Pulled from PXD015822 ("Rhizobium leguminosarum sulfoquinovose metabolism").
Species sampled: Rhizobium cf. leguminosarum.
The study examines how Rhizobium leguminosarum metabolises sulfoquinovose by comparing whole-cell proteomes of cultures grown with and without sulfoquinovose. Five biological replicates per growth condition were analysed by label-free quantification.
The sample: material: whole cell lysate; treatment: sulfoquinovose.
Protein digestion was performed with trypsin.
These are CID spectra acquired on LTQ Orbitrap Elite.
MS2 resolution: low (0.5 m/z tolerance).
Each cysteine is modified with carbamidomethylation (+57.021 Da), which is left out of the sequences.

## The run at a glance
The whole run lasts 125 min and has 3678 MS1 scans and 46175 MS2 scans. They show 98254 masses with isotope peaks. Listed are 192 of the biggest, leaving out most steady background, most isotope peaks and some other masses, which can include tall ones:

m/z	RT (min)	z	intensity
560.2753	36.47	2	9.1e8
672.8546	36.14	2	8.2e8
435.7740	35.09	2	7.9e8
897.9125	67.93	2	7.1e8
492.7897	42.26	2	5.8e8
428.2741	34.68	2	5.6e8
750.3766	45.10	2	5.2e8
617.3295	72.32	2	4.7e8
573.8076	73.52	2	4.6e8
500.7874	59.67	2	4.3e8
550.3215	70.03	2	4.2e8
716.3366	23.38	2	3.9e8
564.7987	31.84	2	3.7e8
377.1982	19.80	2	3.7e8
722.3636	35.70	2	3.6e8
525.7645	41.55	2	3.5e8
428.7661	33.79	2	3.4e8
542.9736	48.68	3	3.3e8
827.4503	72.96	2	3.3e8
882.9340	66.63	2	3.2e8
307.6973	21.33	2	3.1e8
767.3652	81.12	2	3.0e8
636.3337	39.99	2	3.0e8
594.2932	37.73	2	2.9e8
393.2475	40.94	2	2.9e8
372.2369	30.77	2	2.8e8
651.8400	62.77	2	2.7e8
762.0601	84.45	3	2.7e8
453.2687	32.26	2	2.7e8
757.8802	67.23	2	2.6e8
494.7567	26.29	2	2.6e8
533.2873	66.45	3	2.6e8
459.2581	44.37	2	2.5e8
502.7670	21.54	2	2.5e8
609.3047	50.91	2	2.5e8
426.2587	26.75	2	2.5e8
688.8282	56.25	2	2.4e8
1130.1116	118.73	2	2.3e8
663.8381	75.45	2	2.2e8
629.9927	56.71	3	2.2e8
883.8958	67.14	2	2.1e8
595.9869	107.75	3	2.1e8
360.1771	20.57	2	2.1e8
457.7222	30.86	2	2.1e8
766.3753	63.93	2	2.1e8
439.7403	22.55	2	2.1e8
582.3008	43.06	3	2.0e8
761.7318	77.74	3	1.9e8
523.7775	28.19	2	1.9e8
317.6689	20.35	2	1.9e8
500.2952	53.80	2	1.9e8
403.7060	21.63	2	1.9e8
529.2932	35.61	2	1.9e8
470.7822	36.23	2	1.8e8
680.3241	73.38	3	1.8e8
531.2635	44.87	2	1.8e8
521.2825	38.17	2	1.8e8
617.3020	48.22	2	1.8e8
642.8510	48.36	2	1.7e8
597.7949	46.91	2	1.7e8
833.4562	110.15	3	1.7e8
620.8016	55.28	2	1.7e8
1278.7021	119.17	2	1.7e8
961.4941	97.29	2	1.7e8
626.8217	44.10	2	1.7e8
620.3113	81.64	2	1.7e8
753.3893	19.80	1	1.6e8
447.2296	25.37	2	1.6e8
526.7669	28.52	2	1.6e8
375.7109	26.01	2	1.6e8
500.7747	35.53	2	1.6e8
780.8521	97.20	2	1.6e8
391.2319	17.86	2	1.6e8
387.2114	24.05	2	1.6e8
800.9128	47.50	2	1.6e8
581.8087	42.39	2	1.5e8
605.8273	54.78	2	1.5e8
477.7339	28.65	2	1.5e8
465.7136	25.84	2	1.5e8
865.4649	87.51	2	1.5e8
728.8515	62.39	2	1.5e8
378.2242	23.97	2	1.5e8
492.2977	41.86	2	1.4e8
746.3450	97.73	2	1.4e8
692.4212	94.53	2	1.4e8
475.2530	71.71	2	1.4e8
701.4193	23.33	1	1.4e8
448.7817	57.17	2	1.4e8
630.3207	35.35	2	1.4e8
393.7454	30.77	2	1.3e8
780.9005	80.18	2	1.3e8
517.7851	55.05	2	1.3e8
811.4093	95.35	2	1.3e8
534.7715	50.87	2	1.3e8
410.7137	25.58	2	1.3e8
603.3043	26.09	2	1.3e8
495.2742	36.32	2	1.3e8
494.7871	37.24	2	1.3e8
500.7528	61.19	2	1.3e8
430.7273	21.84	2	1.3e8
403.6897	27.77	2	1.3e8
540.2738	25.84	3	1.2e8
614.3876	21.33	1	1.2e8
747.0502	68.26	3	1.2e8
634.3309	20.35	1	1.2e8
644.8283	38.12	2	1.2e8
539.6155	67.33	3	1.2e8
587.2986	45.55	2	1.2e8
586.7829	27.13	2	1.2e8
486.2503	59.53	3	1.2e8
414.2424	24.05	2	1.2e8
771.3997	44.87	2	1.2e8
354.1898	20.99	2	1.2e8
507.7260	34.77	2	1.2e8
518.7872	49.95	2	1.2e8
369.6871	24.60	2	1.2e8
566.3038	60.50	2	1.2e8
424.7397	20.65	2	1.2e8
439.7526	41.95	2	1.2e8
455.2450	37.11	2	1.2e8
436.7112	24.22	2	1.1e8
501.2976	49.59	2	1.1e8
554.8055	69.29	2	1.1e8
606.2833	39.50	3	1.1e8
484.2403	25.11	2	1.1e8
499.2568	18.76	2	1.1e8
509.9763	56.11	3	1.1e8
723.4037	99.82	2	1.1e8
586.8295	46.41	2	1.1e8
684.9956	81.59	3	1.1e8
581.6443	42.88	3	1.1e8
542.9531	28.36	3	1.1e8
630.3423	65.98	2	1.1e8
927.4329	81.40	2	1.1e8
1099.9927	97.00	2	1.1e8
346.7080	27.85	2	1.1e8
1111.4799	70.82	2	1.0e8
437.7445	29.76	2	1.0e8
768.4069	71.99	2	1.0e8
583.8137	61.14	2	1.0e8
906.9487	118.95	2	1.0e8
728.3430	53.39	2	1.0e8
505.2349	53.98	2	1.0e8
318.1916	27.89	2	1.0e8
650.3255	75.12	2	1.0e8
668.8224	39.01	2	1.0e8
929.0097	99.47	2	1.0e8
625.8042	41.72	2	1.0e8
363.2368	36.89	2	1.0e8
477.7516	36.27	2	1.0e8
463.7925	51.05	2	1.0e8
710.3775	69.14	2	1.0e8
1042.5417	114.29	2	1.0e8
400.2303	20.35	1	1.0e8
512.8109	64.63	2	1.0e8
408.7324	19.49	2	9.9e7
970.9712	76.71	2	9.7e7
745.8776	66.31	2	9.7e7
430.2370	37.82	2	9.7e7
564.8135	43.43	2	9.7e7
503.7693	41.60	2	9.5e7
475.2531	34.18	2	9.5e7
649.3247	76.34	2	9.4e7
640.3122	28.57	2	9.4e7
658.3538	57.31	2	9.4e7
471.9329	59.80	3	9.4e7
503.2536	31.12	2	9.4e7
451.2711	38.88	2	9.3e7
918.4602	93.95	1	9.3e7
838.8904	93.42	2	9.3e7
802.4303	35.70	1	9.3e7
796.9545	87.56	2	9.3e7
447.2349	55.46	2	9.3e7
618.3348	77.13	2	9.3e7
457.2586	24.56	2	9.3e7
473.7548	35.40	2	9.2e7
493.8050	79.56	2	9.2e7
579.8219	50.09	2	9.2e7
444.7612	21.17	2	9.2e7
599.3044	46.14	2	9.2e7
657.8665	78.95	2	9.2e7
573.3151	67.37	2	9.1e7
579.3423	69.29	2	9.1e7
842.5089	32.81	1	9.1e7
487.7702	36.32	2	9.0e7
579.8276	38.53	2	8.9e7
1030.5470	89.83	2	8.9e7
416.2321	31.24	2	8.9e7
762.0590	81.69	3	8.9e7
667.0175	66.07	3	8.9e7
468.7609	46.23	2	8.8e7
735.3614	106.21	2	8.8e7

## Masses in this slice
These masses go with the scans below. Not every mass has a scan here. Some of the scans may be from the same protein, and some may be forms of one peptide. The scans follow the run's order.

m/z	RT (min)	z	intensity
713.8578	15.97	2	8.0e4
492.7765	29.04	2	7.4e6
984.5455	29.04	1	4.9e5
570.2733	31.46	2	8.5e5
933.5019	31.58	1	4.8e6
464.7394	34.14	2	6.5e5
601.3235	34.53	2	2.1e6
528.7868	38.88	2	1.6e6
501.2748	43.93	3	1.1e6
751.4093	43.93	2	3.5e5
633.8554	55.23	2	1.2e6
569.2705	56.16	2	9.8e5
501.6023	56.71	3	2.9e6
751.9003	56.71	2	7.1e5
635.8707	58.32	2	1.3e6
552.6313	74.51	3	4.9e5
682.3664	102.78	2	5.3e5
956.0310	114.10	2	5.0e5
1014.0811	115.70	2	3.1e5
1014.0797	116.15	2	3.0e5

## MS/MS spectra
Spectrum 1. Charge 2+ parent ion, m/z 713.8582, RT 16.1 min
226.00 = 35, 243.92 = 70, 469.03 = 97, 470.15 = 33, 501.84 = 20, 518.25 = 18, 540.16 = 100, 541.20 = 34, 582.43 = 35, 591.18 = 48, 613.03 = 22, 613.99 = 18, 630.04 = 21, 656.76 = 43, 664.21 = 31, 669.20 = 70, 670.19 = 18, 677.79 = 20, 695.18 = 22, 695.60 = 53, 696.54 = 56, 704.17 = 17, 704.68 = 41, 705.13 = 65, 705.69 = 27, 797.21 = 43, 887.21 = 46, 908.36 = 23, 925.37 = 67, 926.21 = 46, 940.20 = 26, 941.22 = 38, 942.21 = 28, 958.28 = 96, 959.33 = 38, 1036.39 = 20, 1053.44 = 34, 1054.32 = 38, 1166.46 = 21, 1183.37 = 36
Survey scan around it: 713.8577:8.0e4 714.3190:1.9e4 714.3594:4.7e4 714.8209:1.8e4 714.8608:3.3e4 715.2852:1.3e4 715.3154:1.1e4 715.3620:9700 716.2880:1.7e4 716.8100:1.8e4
Best hit: GGMQQQQEAPKPK (0.99)
Source protein: non-specific serine/threonine protein kinase (HLI17_00905, A0A7Y2R019, Rhizobium laguerreae)
Assigned peaks:
226.00 = 35 <y2-H2O>, 243.92 = 70 <y2>, 469.03 = 97 <y4>, 470.15 = 33 <y4 iso1>, 501.84 = 20 <?>, 518.25 = 18 <y9-H2O²⁺>, 540.16 = 100 <y5>, 541.20 = 34 <y5 iso1>, 582.43 = 35 <?>, 591.18 = 48 <y10²⁺>, 613.03 = 22 <b6-NH3>, 613.99 = 18 <?>, 630.04 = 21 <b6>, 656.76 = 43 <y11²⁺>, 664.21 = 31 <?>, 669.20 = 70 <y6>, 670.19 = 18 <y6 iso1>, 677.79 = 20 <?>, 695.18 = 22 <?>, 695.60 = 53 <?>, 696.54 = 56 <?>, 704.17 = 17 <?>, 704.68 = 41 <precursor-H2O²⁺>, 705.13 = 65 <?>, 705.69 = 27 <?>, 797.21 = 43 <y7>, 887.21 = 46 <b8>, 908.36 = 23 <y8-NH3>, 925.37 = 67 <y8>, 926.21 = 46 <y8 iso1>, 940.20 = 26 <b9-H2O>, 941.22 = 38 <b9-NH3>, 942.21 = 28 <b9-NH3 iso1>, 958.28 = 96 <b9>, 959.33 = 38 <b9 iso1>, 1036.39 = 20 <y9-NH3>, 1053.44 = 34 <y9>, 1054.32 = 38 <?>, 1166.46 = 21 <b11-NH3>, 1183.37 = 36 <b11>

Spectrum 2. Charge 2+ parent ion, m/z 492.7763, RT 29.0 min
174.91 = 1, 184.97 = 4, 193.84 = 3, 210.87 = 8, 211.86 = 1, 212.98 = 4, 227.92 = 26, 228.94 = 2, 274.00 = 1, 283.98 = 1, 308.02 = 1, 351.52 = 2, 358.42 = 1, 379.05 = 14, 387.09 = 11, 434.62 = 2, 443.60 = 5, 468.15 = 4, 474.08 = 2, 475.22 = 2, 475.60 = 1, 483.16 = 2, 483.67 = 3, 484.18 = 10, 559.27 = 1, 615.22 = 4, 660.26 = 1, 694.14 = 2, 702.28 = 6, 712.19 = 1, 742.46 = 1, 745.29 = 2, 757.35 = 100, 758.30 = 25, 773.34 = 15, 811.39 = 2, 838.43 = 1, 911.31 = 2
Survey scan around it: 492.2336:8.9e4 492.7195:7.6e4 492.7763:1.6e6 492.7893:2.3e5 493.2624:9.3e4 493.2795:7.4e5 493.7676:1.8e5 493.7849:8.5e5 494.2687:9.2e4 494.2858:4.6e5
Best hit: VQPGEVLSR (0.98)
Source protein: a variant or close relative of Alanine--tRNA ligase (alaS, A0A179BU67, Rhizobium leguminosarum)
Assigned peaks:
174.91 = 1 <?>, 184.97 = 4 <?>, 193.84 = 3 <?>, 210.87 = 8 <b2-NH3>, 211.86 = 1 <?>, 212.98 = 4 <?>, 227.92 = 26 <b2>, 228.94 = 2 <?>, 274.00 = 1 <?>, 283.98 = 1 <?>, 308.02 = 1 <?>, 351.52 = 2 <?>, 358.42 = 1 <?>, 379.05 = 14 <y7²⁺>, 387.09 = 11 <?>, 434.62 = 2 <?>, 443.60 = 5 <?>, 468.15 = 4 <?>, 474.08 = 2 <?>, 475.22 = 2 <?>, 475.60 = 1 <?>, 483.16 = 2 <?>, 483.67 = 3 <precursor-H2O²⁺>, 484.18 = 10 <?>, 559.27 = 1 <?>, 615.22 = 4 <?>, 660.26 = 1 <?>, 694.14 = 2 <?>, 702.28 = 6 <?>, 712.19 = 1 <?>, 742.46 = 1 <?>, 745.29 = 2 <?>, 757.35 = 100 <y7>, 758.30 = 25 <y7 iso1>, 773.34 = 15 <?>, 811.39 = 2 <?>, 838.43 = 1 <?>, 911.31 = 2 <?>

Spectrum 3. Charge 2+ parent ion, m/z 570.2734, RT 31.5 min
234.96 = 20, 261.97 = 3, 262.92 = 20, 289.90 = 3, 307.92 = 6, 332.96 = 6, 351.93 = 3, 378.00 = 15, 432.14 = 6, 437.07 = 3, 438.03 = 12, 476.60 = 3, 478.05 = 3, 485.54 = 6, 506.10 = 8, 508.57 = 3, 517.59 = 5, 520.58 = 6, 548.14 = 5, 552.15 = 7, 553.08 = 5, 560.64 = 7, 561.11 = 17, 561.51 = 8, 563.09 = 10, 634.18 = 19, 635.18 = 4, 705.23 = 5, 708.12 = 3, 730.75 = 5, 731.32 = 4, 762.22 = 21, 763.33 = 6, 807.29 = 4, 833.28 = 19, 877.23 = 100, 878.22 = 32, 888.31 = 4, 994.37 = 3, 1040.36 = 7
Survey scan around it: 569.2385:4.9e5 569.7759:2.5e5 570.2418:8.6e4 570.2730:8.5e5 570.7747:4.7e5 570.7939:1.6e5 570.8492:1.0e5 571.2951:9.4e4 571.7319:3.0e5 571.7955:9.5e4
Best hit: VYDGAAMVADK (0.99)
Source protein: Acyl-[ACP]--phospholipid O-acyltransferase (HFO74_32990, A0AB35FPI7, Rhizobium laguerreae)
Assigned peaks:
234.96 = 20 <a2>, 261.97 = 3 <y2>, 262.92 = 20 <b2>, 289.90 = 3 <?>, 307.92 = 6 <?>, 332.96 = 6 <y3>, 351.93 = 3 <?>, 378.00 = 15 <b3>, 432.14 = 6 <y4>, 437.07 = 3 <?>, 438.03 = 12 <?>, 476.60 = 3 <?>, 478.05 = 3 <a5>, 485.54 = 6 <?>, 506.10 = 8 <b5>, 508.57 = 3 <?>, 517.59 = 5 <?>, 520.58 = 6 <y10²⁺>, 548.14 = 5 <?>, 552.15 = 7 <?>, 553.08 = 5 <?>, 560.64 = 7 <?>, 561.11 = 17 <precursor-H2O²⁺>, 561.51 = 8 <?>, 563.09 = 10 <y5>, 634.18 = 19 <y6>, 635.18 = 4 <y6 iso1>, 705.23 = 5 <y7>, 708.12 = 3 <b7>, 730.75 = 5 <?>, 731.32 = 4 <?>, 762.22 = 21 <y8>, 763.33 = 6 <y8 iso1>, 807.29 = 4 <b8>, 833.28 = 19 <?>, 877.23 = 100 <y9>, 878.22 = 32 <?>, 888.31 = 4 <?>, 994.37 = 3 <?>, 1040.36 = 7 <y10>

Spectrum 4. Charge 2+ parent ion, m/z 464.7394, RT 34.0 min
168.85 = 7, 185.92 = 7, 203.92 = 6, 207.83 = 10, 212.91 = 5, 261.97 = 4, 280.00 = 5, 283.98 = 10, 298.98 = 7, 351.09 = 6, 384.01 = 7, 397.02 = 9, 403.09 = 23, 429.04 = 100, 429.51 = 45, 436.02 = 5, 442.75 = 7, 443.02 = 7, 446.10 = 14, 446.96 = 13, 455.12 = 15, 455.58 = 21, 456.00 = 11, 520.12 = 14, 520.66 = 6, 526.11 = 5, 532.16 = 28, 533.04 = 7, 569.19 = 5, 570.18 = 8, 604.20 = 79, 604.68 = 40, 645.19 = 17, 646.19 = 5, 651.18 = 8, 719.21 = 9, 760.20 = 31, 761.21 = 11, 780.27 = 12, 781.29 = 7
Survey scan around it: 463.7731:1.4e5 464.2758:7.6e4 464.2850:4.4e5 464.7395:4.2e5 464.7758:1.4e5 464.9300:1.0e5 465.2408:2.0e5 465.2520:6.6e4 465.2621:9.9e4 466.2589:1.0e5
Best hit: APDLEIDR (0.99)
Source protein: Acyl-[ACP]--phospholipid O-acyltransferase (HFO74_32990, A0AB35FPI7, Rhizobium laguerreae)
Assigned peaks:
168.85 = 7 <b2>, 185.92 = 7 <?>, 203.92 = 6 <?>, 207.83 = 10 <?>, 212.91 = 5 <?>, 261.97 = 4 <?>, 280.00 = 5 <?>, 283.98 = 10 <b3>, 298.98 = 7 <?>, 351.09 = 6 <?>, 384.01 = 7 <?>, 397.02 = 9 <b4>, 403.09 = 23 <y3>, 429.04 = 100 <y7²⁺>, 429.51 = 45 <?>, 436.02 = 5 <?>, 442.75 = 7 <?>, 443.02 = 7 <?>, 446.10 = 14 <?>, 446.96 = 13 <?>, 455.12 = 15 <?>, 455.58 = 21 <precursor-H2O²⁺>, 456.00 = 11 <?>, 520.12 = 14 <?>, 520.66 = 6 <?>, 526.11 = 5 <b5>, 532.16 = 28 <y4>, 533.04 = 7 <y4 iso1>, 569.19 = 5 <?>, 570.18 = 8 <?>, 604.20 = 79 <?>, 604.68 = 40 <?>, 645.19 = 17 <y5>, 646.19 = 5 <y5 iso1>, 651.18 = 8 <?>, 719.21 = 9 <?>, 760.20 = 31 <y6>, 761.21 = 11 <y6 iso1>, 780.27 = 12 <?>, 781.29 = 7 <?>

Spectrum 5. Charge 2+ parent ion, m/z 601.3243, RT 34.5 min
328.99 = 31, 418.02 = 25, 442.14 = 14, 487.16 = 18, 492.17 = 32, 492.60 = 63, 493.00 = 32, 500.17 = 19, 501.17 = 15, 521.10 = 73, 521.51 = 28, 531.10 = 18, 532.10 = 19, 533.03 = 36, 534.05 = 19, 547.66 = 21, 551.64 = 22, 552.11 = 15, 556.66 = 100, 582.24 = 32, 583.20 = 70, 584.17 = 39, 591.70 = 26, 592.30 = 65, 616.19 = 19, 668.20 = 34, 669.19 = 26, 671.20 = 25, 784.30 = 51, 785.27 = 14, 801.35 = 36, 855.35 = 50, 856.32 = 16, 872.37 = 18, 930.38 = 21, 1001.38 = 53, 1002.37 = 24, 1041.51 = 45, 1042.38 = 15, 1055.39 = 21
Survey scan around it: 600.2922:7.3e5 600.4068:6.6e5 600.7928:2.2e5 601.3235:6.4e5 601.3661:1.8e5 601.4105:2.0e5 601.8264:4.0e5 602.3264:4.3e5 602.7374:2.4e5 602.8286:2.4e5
Best hit: KLAESAALAGEAA (0.90)
Source protein: Acyl-[ACP]--phospholipid O-acyltransferase (HFO74_32990, A0AB35FPI7, Rhizobium laguerreae)
Assigned peaks:
328.99 = 31 <?>, 418.02 = 25 <y5>, 442.14 = 14 <b4>, 487.16 = 18 <?>, 492.17 = 32 <?>, 492.60 = 63 <?>, 493.00 = 32 <?>, 500.17 = 19 <?>, 501.17 = 15 <?>, 521.10 = 73 <b11²⁺>, 521.51 = 28 <?>, 531.10 = 18 <y6>, 532.10 = 19 <?>, 533.03 = 36 <?>, 534.05 = 19 <?>, 547.66 = 21 <?>, 551.64 = 22 <?>, 552.11 = 15 <?>, 556.66 = 100 <b12²⁺>, 582.24 = 32 <b6-H2O>, 583.20 = 70 <b6-NH3>, 584.17 = 39 <?>, 591.70 = 26 <?>, 592.30 = 65 <precursor-H2O²⁺>, 616.19 = 19 <?>, 668.20 = 34 <?>, 669.19 = 26 <?>, 671.20 = 25 <b7>, 784.30 = 51 <b8>, 785.27 = 14 <b8 iso1>, 801.35 = 36 <?>, 855.35 = 50 <b9>, 856.32 = 16 <b9 iso1>, 872.37 = 18 <?>, 930.38 = 21 <?>, 1001.38 = 53 <?>, 1002.37 = 24 <?>, 1041.51 = 45 <b11>, 1042.38 = 15 <b11 iso1>, 1055.39 = 21 <y12-H2O>

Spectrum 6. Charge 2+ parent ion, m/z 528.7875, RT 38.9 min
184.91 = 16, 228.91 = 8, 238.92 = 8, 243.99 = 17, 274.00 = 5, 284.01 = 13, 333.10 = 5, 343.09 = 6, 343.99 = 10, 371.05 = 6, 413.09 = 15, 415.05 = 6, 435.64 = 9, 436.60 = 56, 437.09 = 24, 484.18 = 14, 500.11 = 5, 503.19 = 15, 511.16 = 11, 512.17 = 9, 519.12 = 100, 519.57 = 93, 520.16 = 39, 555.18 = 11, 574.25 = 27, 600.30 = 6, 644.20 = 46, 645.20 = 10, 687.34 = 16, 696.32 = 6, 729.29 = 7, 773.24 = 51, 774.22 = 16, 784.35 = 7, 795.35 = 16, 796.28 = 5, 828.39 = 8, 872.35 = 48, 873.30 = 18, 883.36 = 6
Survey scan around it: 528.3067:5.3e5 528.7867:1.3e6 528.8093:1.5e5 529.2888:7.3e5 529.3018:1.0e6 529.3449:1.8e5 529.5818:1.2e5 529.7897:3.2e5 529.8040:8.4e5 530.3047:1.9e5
Best hit: LAVEDPVTGR (0.90)
Source protein: Acyl-[ACP]--phospholipid O-acyltransferase (HFO74_32990, A0AB35FPI7, Rhizobium laguerreae)
Assigned peaks:
184.91 = 16 <b2>, 228.91 = 8 <?>, 238.92 = 8 <?>, 243.99 = 17 <?>, 274.00 = 5 <?>, 284.01 = 13 <b3>, 333.10 = 5 <y3>, 343.09 = 6 <?>, 343.99 = 10 <?>, 371.05 = 6 <?>, 413.09 = 15 <b4>, 415.05 = 6 <y4-NH3>, 435.64 = 9 <?>, 436.60 = 56 <y8²⁺>, 437.09 = 24 <?>, 484.18 = 14 <?>, 500.11 = 5 <a5>, 503.19 = 15 <?>, 511.16 = 11 <y5-H2O>, 512.17 = 9 <?>, 519.12 = 100 <?>, 519.57 = 93 <precursor-H2O²⁺>, 520.16 = 39 <?>, 555.18 = 11 <?>, 574.25 = 27 <?>, 600.30 = 6 <?>, 644.20 = 46 <y6>, 645.20 = 10 <y6 iso1>, 687.34 = 16 <?>, 696.32 = 6 <a7>, 729.29 = 7 <?>, 773.24 = 51 <y7>, 774.22 = 16 <y7 iso1>, 784.35 = 7 <?>, 795.35 = 16 <?>, 796.28 = 5 <?>, 828.39 = 8 <?>, 872.35 = 48 <y8>, 873.30 = 18 <y8 iso1>, 883.36 = 6 <?>

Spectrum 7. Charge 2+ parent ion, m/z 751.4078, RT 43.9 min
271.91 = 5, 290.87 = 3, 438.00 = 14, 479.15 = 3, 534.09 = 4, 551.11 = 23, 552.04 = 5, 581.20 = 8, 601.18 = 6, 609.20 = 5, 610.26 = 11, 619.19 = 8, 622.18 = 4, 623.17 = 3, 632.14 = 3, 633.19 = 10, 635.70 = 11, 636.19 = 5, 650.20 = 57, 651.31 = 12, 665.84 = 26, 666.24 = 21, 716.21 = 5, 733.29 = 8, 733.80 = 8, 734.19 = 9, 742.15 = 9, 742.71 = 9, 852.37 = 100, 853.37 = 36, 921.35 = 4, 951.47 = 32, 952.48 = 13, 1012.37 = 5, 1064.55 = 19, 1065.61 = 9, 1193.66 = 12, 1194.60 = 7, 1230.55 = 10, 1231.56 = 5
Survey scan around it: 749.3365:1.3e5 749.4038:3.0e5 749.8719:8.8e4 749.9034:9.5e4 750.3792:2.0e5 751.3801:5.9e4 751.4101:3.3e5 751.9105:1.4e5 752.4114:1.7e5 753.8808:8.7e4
Best hit: NGHEIVPSSPLVPR (0.99)
Source protein: Alanine--tRNA ligase (alaS, A0A179BU67, Rhizobium leguminosarum)
Assigned peaks:
271.91 = 5 <y2>, 290.87 = 3 <b3-H2O>, 438.00 = 14 <b4>, 479.15 = 3 <?>, 534.09 = 4 <b5-NH3>, 551.11 = 23 <b5>, 552.04 = 5 <b5 iso1>, 581.20 = 8 <y5>, 601.18 = 6 <?>, 609.20 = 5 <?>, 610.26 = 11 <?>, 619.19 = 8 <?>, 622.18 = 4 <a6>, 623.17 = 3 <?>, 632.14 = 3 <b6-H2O>, 633.19 = 10 <b6-NH3>, 635.70 = 11 <?>, 636.19 = 5 <?>, 650.20 = 57 <b6>, 651.31 = 12 <?>, 665.84 = 26 <y12²⁺>, 666.24 = 21 <?>, 716.21 = 5 <?>, 733.29 = 8 <?>, 733.80 = 8 <?>, 734.19 = 9 <?>, 742.15 = 9 <precursor-H2O²⁺>, 742.71 = 9 <?>, 852.37 = 100 <y8>, 853.37 = 36 <y8 iso1>, 921.35 = 4 <b9>, 951.47 = 32 <y9>, 952.48 = 13 <y9 iso1>, 1012.37 = 5 <?>, 1064.55 = 19 <y10>, 1065.61 = 9 <y10 iso1>, 1193.66 = 12 <y11>, 1194.60 = 7 <y11 iso1>, 1230.55 = 10 <b12>, 1231.56 = 5 <b12 iso1>

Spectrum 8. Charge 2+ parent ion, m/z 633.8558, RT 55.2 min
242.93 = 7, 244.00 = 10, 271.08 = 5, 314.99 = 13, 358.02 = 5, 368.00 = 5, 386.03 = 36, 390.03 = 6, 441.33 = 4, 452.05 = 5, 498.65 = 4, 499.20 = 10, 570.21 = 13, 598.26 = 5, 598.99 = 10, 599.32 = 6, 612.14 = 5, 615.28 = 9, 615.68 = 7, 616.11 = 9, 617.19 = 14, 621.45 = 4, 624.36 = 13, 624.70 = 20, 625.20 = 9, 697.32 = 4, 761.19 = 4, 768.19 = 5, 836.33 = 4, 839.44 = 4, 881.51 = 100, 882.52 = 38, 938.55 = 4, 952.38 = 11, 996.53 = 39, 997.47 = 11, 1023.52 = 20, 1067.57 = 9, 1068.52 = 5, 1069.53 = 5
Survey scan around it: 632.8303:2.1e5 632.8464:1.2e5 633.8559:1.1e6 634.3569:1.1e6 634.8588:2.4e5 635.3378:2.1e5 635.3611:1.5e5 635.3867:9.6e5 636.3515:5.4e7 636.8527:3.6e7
Best hit: AGAADPTLAALAPK (0.99)
Source protein: non-specific serine/threonine protein kinase (HLI17_00905, A0A7Y2R019, Rhizobium laguerreae)
Assigned peaks:
242.93 = 7 <a4>, 244.00 = 10 <y2>, 271.08 = 5 <b4>, 314.99 = 13 <y3>, 358.02 = 5 <a5>, 368.00 = 5 <b5-H2O>, 386.03 = 36 <b5>, 390.03 = 6 <?>, 441.33 = 4 <y9²⁺>, 452.05 = 5 <?>, 498.65 = 4 <y10²⁺>, 499.20 = 10 <y5>, 570.21 = 13 <y6>, 598.26 = 5 <y13²⁺>, 598.99 = 10 <?>, 599.32 = 6 <?>, 612.14 = 5 <?>, 615.28 = 9 <?>, 615.68 = 7 <?>, 616.11 = 9 <?>, 617.19 = 14 <?>, 621.45 = 4 <?>, 624.36 = 13 <?>, 624.70 = 20 <precursor-H2O²⁺>, 625.20 = 9 <?>, 697.32 = 4 <b8>, 761.19 = 4 <?>, 768.19 = 5 <b9>, 836.33 = 4 <?>, 839.44 = 4 <b10>, 881.51 = 100 <y9>, 882.52 = 38 <y9 iso1>, 938.55 = 4 <?>, 952.38 = 11 <b11>, 996.53 = 39 <y10>, 997.47 = 11 <y10 iso1>, 1023.52 = 20 <b12>, 1067.57 = 9 <y11>, 1068.52 = 5 <y11 iso1>, 1069.53 = 5 <?>

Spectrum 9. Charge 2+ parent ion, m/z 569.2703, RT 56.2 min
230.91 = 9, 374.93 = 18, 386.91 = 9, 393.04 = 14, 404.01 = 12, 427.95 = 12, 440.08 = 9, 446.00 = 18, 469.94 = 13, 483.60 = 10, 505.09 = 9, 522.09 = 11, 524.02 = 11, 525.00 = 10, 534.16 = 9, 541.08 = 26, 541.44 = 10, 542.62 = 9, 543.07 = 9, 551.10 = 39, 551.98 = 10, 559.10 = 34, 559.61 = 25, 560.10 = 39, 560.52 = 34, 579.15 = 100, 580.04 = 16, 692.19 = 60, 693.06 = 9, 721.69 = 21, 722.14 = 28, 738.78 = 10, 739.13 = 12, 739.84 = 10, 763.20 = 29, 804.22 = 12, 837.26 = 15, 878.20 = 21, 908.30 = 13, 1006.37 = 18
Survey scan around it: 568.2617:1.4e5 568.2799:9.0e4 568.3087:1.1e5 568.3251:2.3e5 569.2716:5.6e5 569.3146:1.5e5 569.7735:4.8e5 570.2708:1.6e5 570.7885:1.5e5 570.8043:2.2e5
Best hit: MGADALGEFAR (0.99)
Source protein: non-specific serine/threonine protein kinase (HLI17_00905, A0A7Y2R019, Rhizobium laguerreae)
Assigned peaks:
230.91 = 9 <?>, 374.93 = 18 <b4>, 386.91 = 9 <?>, 393.04 = 14 <y3>, 404.01 = 12 <?>, 427.95 = 12 <b5-H2O>, 440.08 = 9 <?>, 446.00 = 18 <b5>, 469.94 = 13 <?>, 483.60 = 10 <?>, 505.09 = 9 <y4-NH3>, 522.09 = 11 <y4>, 524.02 = 11 <?>, 525.00 = 10 <?>, 534.16 = 9 <?>, 541.08 = 26 <b6-H2O>, 541.44 = 10 <?>, 542.62 = 9 <?>, 543.07 = 9 <?>, 551.10 = 39 <?>, 551.98 = 10 <?>, 559.10 = 34 <b6>, 559.61 = 25 <?>, 560.10 = 39 <precursor-H2O²⁺>, 560.52 = 34 <?>, 579.15 = 100 <y5>, 580.04 = 16 <y5 iso1>, 692.19 = 60 <y6>, 693.06 = 9 <y6 iso1>, 721.69 = 21 <?>, 722.14 = 28 <?>, 738.78 = 10 <?>, 739.13 = 12 <?>, 739.84 = 10 <?>, 763.20 = 29 <y7>, 804.22 = 12 <?>, 837.26 = 15 <?>, 878.20 = 21 <y8>, 908.30 = 13 <?>, 1006.37 = 18 <y10>

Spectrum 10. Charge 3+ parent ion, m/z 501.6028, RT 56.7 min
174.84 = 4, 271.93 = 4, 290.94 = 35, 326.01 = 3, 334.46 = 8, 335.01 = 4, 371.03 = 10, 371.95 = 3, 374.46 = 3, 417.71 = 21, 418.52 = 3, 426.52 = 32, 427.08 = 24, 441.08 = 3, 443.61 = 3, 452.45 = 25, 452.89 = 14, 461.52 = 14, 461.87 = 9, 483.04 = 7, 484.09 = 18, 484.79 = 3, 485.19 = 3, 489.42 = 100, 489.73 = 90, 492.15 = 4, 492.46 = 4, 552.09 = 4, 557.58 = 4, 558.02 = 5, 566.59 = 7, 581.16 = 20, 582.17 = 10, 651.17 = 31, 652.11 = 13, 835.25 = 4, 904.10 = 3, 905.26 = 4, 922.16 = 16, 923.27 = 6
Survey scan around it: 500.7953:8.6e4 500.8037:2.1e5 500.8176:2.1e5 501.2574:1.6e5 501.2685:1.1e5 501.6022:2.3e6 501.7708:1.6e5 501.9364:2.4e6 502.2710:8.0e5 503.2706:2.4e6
Best hit: N[Deamidated]GHEIVPSSPLVPR (0.95)
Source protein: Alanine--tRNA ligase (alaS, A0A179BU67, Rhizobium leguminosarum)
Assigned peaks:
174.84 = 4 <y1>, 271.93 = 4 <y2>, 290.94 = 35 <y5²⁺>, 326.01 = 3 <b6²⁺>, 334.46 = 8 <?>, 335.01 = 4 <?>, 371.03 = 10 <y3>, 371.95 = 3 <y3 iso1>, 374.46 = 3 <b7²⁺>, 417.71 = 21 <y8-H2O²⁺>, 418.52 = 3 <?>, 426.52 = 32 <y8²⁺>, 427.08 = 24 <?>, 441.08 = 3 <?>, 443.61 = 3 <?>, 452.45 = 25 <b9-H2O²⁺>, 452.89 = 14 <?>, 461.52 = 14 <b9²⁺>, 461.87 = 9 <?>, 483.04 = 7 <?>, 484.09 = 18 <y4>, 484.79 = 3 <?>, 485.19 = 3 <?>, 489.42 = 100 <?>, 489.73 = 90 <?>, 492.15 = 4 <?>, 492.46 = 4 <?>, 552.09 = 4 <b5>, 557.58 = 4 <b11-H2O²⁺>, 558.02 = 5 <?>, 566.59 = 7 <b11²⁺>, 581.16 = 20 <y5>, 582.17 = 10 <y5 iso1>, 651.17 = 31 <b6>, 652.11 = 13 <b6 iso1>, 835.25 = 4 <b8>, 904.10 = 3 <?>, 905.26 = 4 <?>, 922.16 = 16 <b9>, 923.27 = 6 <b9 iso1>

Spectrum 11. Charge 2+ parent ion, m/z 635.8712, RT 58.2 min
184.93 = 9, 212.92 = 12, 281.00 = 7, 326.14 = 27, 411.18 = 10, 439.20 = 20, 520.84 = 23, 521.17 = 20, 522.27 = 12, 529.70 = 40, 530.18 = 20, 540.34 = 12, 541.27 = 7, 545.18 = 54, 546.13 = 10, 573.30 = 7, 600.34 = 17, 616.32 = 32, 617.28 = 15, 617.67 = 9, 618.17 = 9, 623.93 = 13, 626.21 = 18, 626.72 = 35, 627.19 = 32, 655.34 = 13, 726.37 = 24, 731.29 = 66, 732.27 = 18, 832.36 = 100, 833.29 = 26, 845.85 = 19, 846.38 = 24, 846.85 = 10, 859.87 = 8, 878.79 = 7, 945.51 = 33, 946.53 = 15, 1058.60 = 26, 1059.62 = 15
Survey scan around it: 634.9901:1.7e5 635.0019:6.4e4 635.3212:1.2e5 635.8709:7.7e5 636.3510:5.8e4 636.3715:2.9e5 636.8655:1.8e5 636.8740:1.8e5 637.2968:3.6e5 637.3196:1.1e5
Best hit: LVLLTDAPTATR (0.99)
Source protein: Acyl-[ACP]--phospholipid O-acyltransferase (HFO74_32990, A0AB35FPI7, Rhizobium laguerreae)
Assigned peaks:
184.93 = 9 <?>, 212.92 = 12 <?>, 281.00 = 7 <?>, 326.14 = 27 <b3>, 411.18 = 10 <a4>, 439.20 = 20 <b4>, 520.84 = 23 <y10-H2O²⁺>, 521.17 = 20 <?>, 522.27 = 12 <?>, 529.70 = 40 <y10²⁺>, 530.18 = 20 <?>, 540.34 = 12 <b5>, 541.27 = 7 <?>, 545.18 = 54 <y5>, 546.13 = 10 <y5 iso1>, 573.30 = 7 <?>, 600.34 = 17 <?>, 616.32 = 32 <y6>, 617.28 = 15 <y6 iso1>, 617.67 = 9 <?>, 618.17 = 9 <?>, 623.93 = 13 <?>, 626.21 = 18 <?>, 626.72 = 35 <precursor-H2O²⁺>, 627.19 = 32 <?>, 655.34 = 13 <b6>, 726.37 = 24 <b7>, 731.29 = 66 <y7>, 732.27 = 18 <y7 iso1>, 832.36 = 100 <y8>, 833.29 = 26 <y8 iso1>, 845.85 = 19 <?>, 846.38 = 24 <?>, 846.85 = 10 <?>, 859.87 = 8 <?>, 878.79 = 7 <?>, 945.51 = 33 <y9>, 946.53 = 15 <y9 iso1>, 1058.60 = 26 <y10>, 1059.62 = 15 <y10 iso1>

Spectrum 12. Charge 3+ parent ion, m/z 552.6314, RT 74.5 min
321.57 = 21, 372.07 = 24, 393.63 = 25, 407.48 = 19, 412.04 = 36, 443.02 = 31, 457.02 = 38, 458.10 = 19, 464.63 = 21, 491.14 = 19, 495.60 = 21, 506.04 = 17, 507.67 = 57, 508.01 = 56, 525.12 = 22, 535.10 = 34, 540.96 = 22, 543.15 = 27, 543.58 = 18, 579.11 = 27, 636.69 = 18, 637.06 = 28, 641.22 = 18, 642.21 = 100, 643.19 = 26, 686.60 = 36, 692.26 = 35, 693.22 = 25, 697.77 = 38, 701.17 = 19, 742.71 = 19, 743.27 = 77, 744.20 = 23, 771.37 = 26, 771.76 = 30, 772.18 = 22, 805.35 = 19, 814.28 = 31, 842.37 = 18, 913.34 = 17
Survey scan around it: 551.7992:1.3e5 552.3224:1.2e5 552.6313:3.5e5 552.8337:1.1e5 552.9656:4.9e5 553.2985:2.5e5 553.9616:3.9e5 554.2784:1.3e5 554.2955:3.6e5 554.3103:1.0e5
Best hit: MDHAVFIVTPDVALK (0.85)
Source protein: non-specific serine/threonine protein kinase (HLI17_00905, A0A7Y2R019, Rhizobium laguerreae)
Assigned peaks:
321.57 = 21 <y6²⁺>, 372.07 = 24 <y7²⁺>, 393.63 = 25 <?>, 407.48 = 19 <b7²⁺>, 412.04 = 36 <?>, 443.02 = 31 <?>, 457.02 = 38 <b8²⁺>, 458.10 = 19 <?>, 464.63 = 21 <?>, 491.14 = 19 <?>, 495.60 = 21 <?>, 506.04 = 17 <?>, 507.67 = 57 <b9²⁺>, 508.01 = 56 <?>, 525.12 = 22 <?>, 535.10 = 34 <?>, 540.96 = 22 <?>, 543.15 = 27 <?>, 543.58 = 18 <?>, 579.11 = 27 <?>, 636.69 = 18 <?>, 637.06 = 28 <y12²⁺>, 641.22 = 18 <?>, 642.21 = 100 <y6>, 643.19 = 26 <y6 iso1>, 686.60 = 36 <?>, 692.26 = 35 <?>, 693.22 = 25 <?>, 697.77 = 38 <?>, 701.17 = 19 <b6>, 742.71 = 19 <?>, 743.27 = 77 <y7>, 744.20 = 23 <y7 iso1>, 771.37 = 26 <?>, 771.76 = 30 <?>, 772.18 = 22 <?>, 805.35 = 19 <?>, 814.28 = 31 <b7>, 842.37 = 18 <y8>, 913.34 = 17 <b8>

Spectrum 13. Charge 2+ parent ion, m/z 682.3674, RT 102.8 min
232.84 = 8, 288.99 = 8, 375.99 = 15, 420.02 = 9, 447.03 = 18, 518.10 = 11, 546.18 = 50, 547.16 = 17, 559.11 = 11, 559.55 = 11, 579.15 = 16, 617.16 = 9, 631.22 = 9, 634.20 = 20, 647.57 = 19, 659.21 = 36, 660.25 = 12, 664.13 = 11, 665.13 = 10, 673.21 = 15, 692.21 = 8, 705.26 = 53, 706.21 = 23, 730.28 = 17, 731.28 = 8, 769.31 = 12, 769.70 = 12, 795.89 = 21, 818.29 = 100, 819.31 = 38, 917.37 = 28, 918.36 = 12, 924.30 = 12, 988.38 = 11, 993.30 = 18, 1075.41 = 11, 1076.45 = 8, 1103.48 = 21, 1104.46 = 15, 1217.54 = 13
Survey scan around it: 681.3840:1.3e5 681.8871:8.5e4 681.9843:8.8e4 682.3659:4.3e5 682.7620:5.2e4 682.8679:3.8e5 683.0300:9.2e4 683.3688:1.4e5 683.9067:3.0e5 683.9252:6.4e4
Best hit: LFDAVIADVMAAK (0.99)
Source protein: non-specific serine/threonine protein kinase (HLI17_00905, A0A7Y2R019, Rhizobium laguerreae)
Assigned peaks:
232.84 = 8 <a2>, 288.99 = 8 <y3>, 375.99 = 15 <b3>, 420.02 = 9 <y4>, 447.03 = 18 <b4>, 518.10 = 11 <a5>, 546.18 = 50 <b5>, 547.16 = 17 <b5 iso1>, 559.11 = 11 <?>, 559.55 = 11 <?>, 579.15 = 16 <?>, 617.16 = 9 <?>, 631.22 = 9 <a6>, 634.20 = 20 <y6>, 647.57 = 19 <?>, 659.21 = 36 <b6>, 660.25 = 12 <b6 iso1>, 664.13 = 11 <?>, 665.13 = 10 <?>, 673.21 = 15 <precursor-H2O²⁺>, 692.21 = 8 <?>, 705.26 = 53 <y7>, 706.21 = 23 <y7 iso1>, 730.28 = 17 <b7>, 731.28 = 8 <b7 iso1>, 769.31 = 12 <?>, 769.70 = 12 <?>, 795.89 = 21 <?>, 818.29 = 100 <y8>, 819.31 = 38 <y8 iso1>, 917.37 = 28 <y9>, 918.36 = 12 <y9 iso1>, 924.30 = 12 <?>, 988.38 = 11 <y10>, 993.30 = 18 <?>, 1075.41 = 11 <b10>, 1076.45 = 8 <b10 iso1>, 1103.48 = 21 <y11>, 1104.46 = 15 <y11 iso1>, 1217.54 = 13 <b12>

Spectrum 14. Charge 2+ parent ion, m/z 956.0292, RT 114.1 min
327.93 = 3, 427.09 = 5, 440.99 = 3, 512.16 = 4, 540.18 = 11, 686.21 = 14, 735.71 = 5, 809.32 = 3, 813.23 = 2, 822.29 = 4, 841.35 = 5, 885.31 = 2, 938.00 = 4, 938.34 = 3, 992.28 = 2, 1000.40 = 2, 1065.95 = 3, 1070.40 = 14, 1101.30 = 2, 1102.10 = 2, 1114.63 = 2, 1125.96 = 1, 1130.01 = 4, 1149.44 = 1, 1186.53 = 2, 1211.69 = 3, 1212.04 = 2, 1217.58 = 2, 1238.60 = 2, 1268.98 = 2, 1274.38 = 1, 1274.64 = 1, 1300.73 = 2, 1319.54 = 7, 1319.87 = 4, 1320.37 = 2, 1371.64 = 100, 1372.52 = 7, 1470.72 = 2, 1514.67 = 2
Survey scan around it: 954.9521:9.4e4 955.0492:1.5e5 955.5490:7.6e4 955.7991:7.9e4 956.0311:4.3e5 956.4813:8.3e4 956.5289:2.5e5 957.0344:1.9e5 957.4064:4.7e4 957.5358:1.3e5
Best hit: LDVLVPGFPEGLASLVER (0.90)
Source protein: non-specific serine/threonine protein kinase (HLI17_00905, A0A7Y2R019, Rhizobium laguerreae)
Assigned peaks:
327.93 = 3 <b3>, 427.09 = 5 <?>, 440.99 = 3 <b4>, 512.16 = 4 <a5>, 540.18 = 11 <b5>, 686.21 = 14 <y13²⁺>, 735.71 = 5 <y14²⁺>, 809.32 = 3 <?>, 813.23 = 2 <?>, 822.29 = 4 <?>, 841.35 = 5 <b8>, 885.31 = 2 <?>, 938.00 = 4 <?>, 938.34 = 3 <b9>, 992.28 = 2 <?>, 1000.40 = 2 <?>, 1065.95 = 3 <?>, 1070.40 = 14 <y10>, 1101.30 = 2 <?>, 1102.10 = 2 <?>, 1114.63 = 2 <?>, 1125.96 = 1 <?>, 1130.01 = 4 <?>, 1149.44 = 1 <?>, 1186.53 = 2 <?>, 1211.69 = 3 <?>, 1212.04 = 2 <?>, 1217.58 = 2 <?>, 1238.60 = 2 <?>, 1268.98 = 2 <?>, 1274.38 = 1 <?>, 1274.64 = 1 <?>, 1300.73 = 2 <?>, 1319.54 = 7 <?>, 1319.87 = 4 <?>, 1320.37 = 2 <?>, 1371.64 = 100 <y13>, 1372.52 = 7 <y13 iso1>, 1470.72 = 2 <y14>, 1514.67 = 2 <?>

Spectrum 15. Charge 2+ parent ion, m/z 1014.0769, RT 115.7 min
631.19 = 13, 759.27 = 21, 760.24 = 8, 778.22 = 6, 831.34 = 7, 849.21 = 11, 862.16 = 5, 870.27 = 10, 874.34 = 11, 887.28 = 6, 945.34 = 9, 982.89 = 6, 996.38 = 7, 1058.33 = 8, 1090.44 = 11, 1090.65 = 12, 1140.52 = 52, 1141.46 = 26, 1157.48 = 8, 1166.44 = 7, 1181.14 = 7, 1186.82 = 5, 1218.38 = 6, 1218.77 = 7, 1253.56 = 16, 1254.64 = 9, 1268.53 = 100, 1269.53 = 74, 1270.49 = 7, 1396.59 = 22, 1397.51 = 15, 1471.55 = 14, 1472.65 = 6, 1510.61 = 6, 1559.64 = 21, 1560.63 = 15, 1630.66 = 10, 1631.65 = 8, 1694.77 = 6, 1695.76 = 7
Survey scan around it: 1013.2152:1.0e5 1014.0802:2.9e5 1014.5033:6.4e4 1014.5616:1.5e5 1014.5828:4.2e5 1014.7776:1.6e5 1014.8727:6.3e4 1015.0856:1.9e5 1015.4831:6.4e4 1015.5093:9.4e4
Best hit: LAIVAYQPILADLEALSAR (0.99)
Source protein: non-specific serine/threonine protein kinase (HLI17_00905, A0A7Y2R019, Rhizobium laguerreae)
Assigned peaks:
631.19 = 13 <b6>, 759.27 = 21 <y7 or b7>, 760.24 = 8 <?>, 778.22 = 6 <?>, 831.34 = 7 <?>, 849.21 = 11 <?>, 862.16 = 5 <?>, 870.27 = 10 <?>, 874.34 = 11 <y8>, 887.28 = 6 <?>, 945.34 = 9 <y9>, 982.89 = 6 <?>, 996.38 = 7 <?>, 1058.33 = 8 <y10>, 1090.44 = 11 <?>, 1090.65 = 12 <?>, 1140.52 = 52 <?>, 1141.46 = 26 <?>, 1157.48 = 8 <?>, 1166.44 = 7 <?>, 1181.14 = 7 <?>, 1186.82 = 5 <?>, 1218.38 = 6 <?>, 1218.77 = 7 <?>, 1253.56 = 16 <?>, 1254.64 = 9 <?>, 1268.53 = 100 <y12>, 1269.53 = 74 <y12 iso1>, 1270.49 = 7 <?>, 1396.59 = 22 <y13>, 1397.51 = 15 <y13 iso1>, 1471.55 = 14 <?>, 1472.65 = 6 <?>, 1510.61 = 6 <b14>, 1559.64 = 21 <y14>, 1560.63 = 15 <y14 iso1>, 1630.66 = 10 <y15>, 1631.65 = 8 <y15 iso1>, 1694.77 = 6 <b16>, 1695.76 = 7 <b16 iso1>

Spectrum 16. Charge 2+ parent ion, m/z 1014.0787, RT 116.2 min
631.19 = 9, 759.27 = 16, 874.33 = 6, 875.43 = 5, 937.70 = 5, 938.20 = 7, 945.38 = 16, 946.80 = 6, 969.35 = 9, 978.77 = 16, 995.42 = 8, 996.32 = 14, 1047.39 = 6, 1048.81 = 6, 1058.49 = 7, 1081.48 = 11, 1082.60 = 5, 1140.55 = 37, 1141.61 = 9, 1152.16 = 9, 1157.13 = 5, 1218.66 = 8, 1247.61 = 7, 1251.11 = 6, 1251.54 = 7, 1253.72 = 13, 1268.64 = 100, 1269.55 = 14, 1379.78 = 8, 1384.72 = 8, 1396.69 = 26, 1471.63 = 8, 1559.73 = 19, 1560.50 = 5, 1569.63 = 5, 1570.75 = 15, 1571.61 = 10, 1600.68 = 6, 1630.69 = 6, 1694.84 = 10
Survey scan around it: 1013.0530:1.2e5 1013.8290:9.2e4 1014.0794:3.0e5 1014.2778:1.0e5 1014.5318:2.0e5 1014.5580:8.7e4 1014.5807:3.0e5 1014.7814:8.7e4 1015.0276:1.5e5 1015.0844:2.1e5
The same precursor as scan 15. Shared peaks include that scan's b16, y8, y9, y10, y12, y13, y14 and y15.
Best hit: LAIVAYQPILADLEALSAR (0.99)
Source protein: non-specific serine/threonine protein kinase (HLI17_00905, A0A7Y2R019, Rhizobium laguerreae)
Assigned peaks:
631.19 = 9 <b6>, 759.27 = 16 <y7 or b7>, 874.33 = 6 <y8>, 875.43 = 5 <?>, 937.70 = 5 <?>, 938.20 = 7 <?>, 945.38 = 16 <y9>, 946.80 = 6 <?>, 969.35 = 9 <b9>, 978.77 = 16 <?>, 995.42 = 8 <?>, 996.32 = 14 <?>, 1047.39 = 6 <?>, 1048.81 = 6 <?>, 1058.49 = 7 <y10>, 1081.48 = 11 <?>, 1082.60 = 5 <b10>, 1140.55 = 37 <?>, 1141.61 = 9 <?>, 1152.16 = 9 <?>, 1157.13 = 5 <?>, 1218.66 = 8 <?>, 1247.61 = 7 <?>, 1251.11 = 6 <?>, 1251.54 = 7 <?>, 1253.72 = 13 <?>, 1268.64 = 100 <y12>, 1269.55 = 14 <y12 iso1>, 1379.78 = 8 <y13-NH3>, 1384.72 = 8 <?>, 1396.69 = 26 <y13>, 1471.63 = 8 <?>, 1559.73 = 19 <y14>, 1560.50 = 5 <?>, 1569.63 = 5 <?>, 1570.75 = 15 <?>, 1571.61 = 10 <?>, 1600.68 = 6 <?>, 1630.69 = 6 <y15>, 1694.84 = 10 <b16>

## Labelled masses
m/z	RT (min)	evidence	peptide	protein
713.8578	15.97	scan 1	GGMQQQQEAPKPK	non-specific serine/threonine protein kinase (A0A7Y2R019)
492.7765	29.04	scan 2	VQPGEVLSR	a variant or close relative of alaS
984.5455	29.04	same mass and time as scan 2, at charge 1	VQPGEVLSR	a variant or close relative of alaS
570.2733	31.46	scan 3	VYDGAAMVADK	Acyl-[ACP]--phospholipid O-acyltransferase (A0AB35FPI7)
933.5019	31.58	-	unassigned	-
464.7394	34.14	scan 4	APDLEIDR	Acyl-[ACP]--phospholipid O-acyltransferase (A0AB35FPI7)
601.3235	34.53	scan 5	KLAESAALAGEAA	Acyl-[ACP]--phospholipid O-acyltransferase (A0AB35FPI7)
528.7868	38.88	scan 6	LAVEDPVTGR	Acyl-[ACP]--phospholipid O-acyltransferase (A0AB35FPI7)
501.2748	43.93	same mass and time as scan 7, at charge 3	NGHEIVPSSPLVPR	alaS
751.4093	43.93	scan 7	NGHEIVPSSPLVPR	alaS
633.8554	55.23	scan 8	AGAADPTLAALAPK	non-specific serine/threonine protein kinase (A0A7Y2R019)
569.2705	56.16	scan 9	MGADALGEFAR	non-specific serine/threonine protein kinase (A0A7Y2R019)
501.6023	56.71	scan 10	N[Deamidated]GHEIVPSSPLVPR	alaS
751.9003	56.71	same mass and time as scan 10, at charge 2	N[Deamidated]GHEIVPSSPLVPR	alaS
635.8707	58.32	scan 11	LVLLTDAPTATR	Acyl-[ACP]--phospholipid O-acyltransferase (A0AB35FPI7)
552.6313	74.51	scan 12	MDHAVFIVTPDVALK	non-specific serine/threonine protein kinase (A0A7Y2R019)
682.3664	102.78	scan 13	LFDAVIADVMAAK	non-specific serine/threonine protein kinase (A0A7Y2R019)
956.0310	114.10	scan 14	LDVLVPGFPEGLASLVER	non-specific serine/threonine protein kinase (A0A7Y2R019)
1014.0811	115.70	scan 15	LAIVAYQPILADLEALSAR	non-specific serine/threonine protein kinase (A0A7Y2R019)
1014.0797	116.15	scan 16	LAIVAYQPILADLEALSAR	non-specific serine/threonine protein kinase (A0A7Y2R019)

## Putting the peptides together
- Scans 1, 8, 9, 12, 13, 14, 15 and 16: 7 peptides of non-specific serine/threonine protein kinase (HLI17_00905, A0A7Y2R019, Rhizobium laguerreae). These scans cover residues 30-44, 243-260, 272-282, 296-308, 542-554, 575-588 and 603-621 of its 801 residues.
- Scans 2, 7 and 10: 2 peptides of Alanine--tRNA ligase (alaS, A0A179BU67, Rhizobium leguminosarum) or of its close relatives.
- Scans 3, 4, 5, 6 and 11: 5 peptides of Acyl-[ACP]--phospholipid O-acyltransferase (HFO74_32990, A0AB35FPI7, Rhizobium laguerreae). These scans cover residues 197-204, 538-548, 645-654, 1067-1078 and 1119-1131 of its 1131 residues.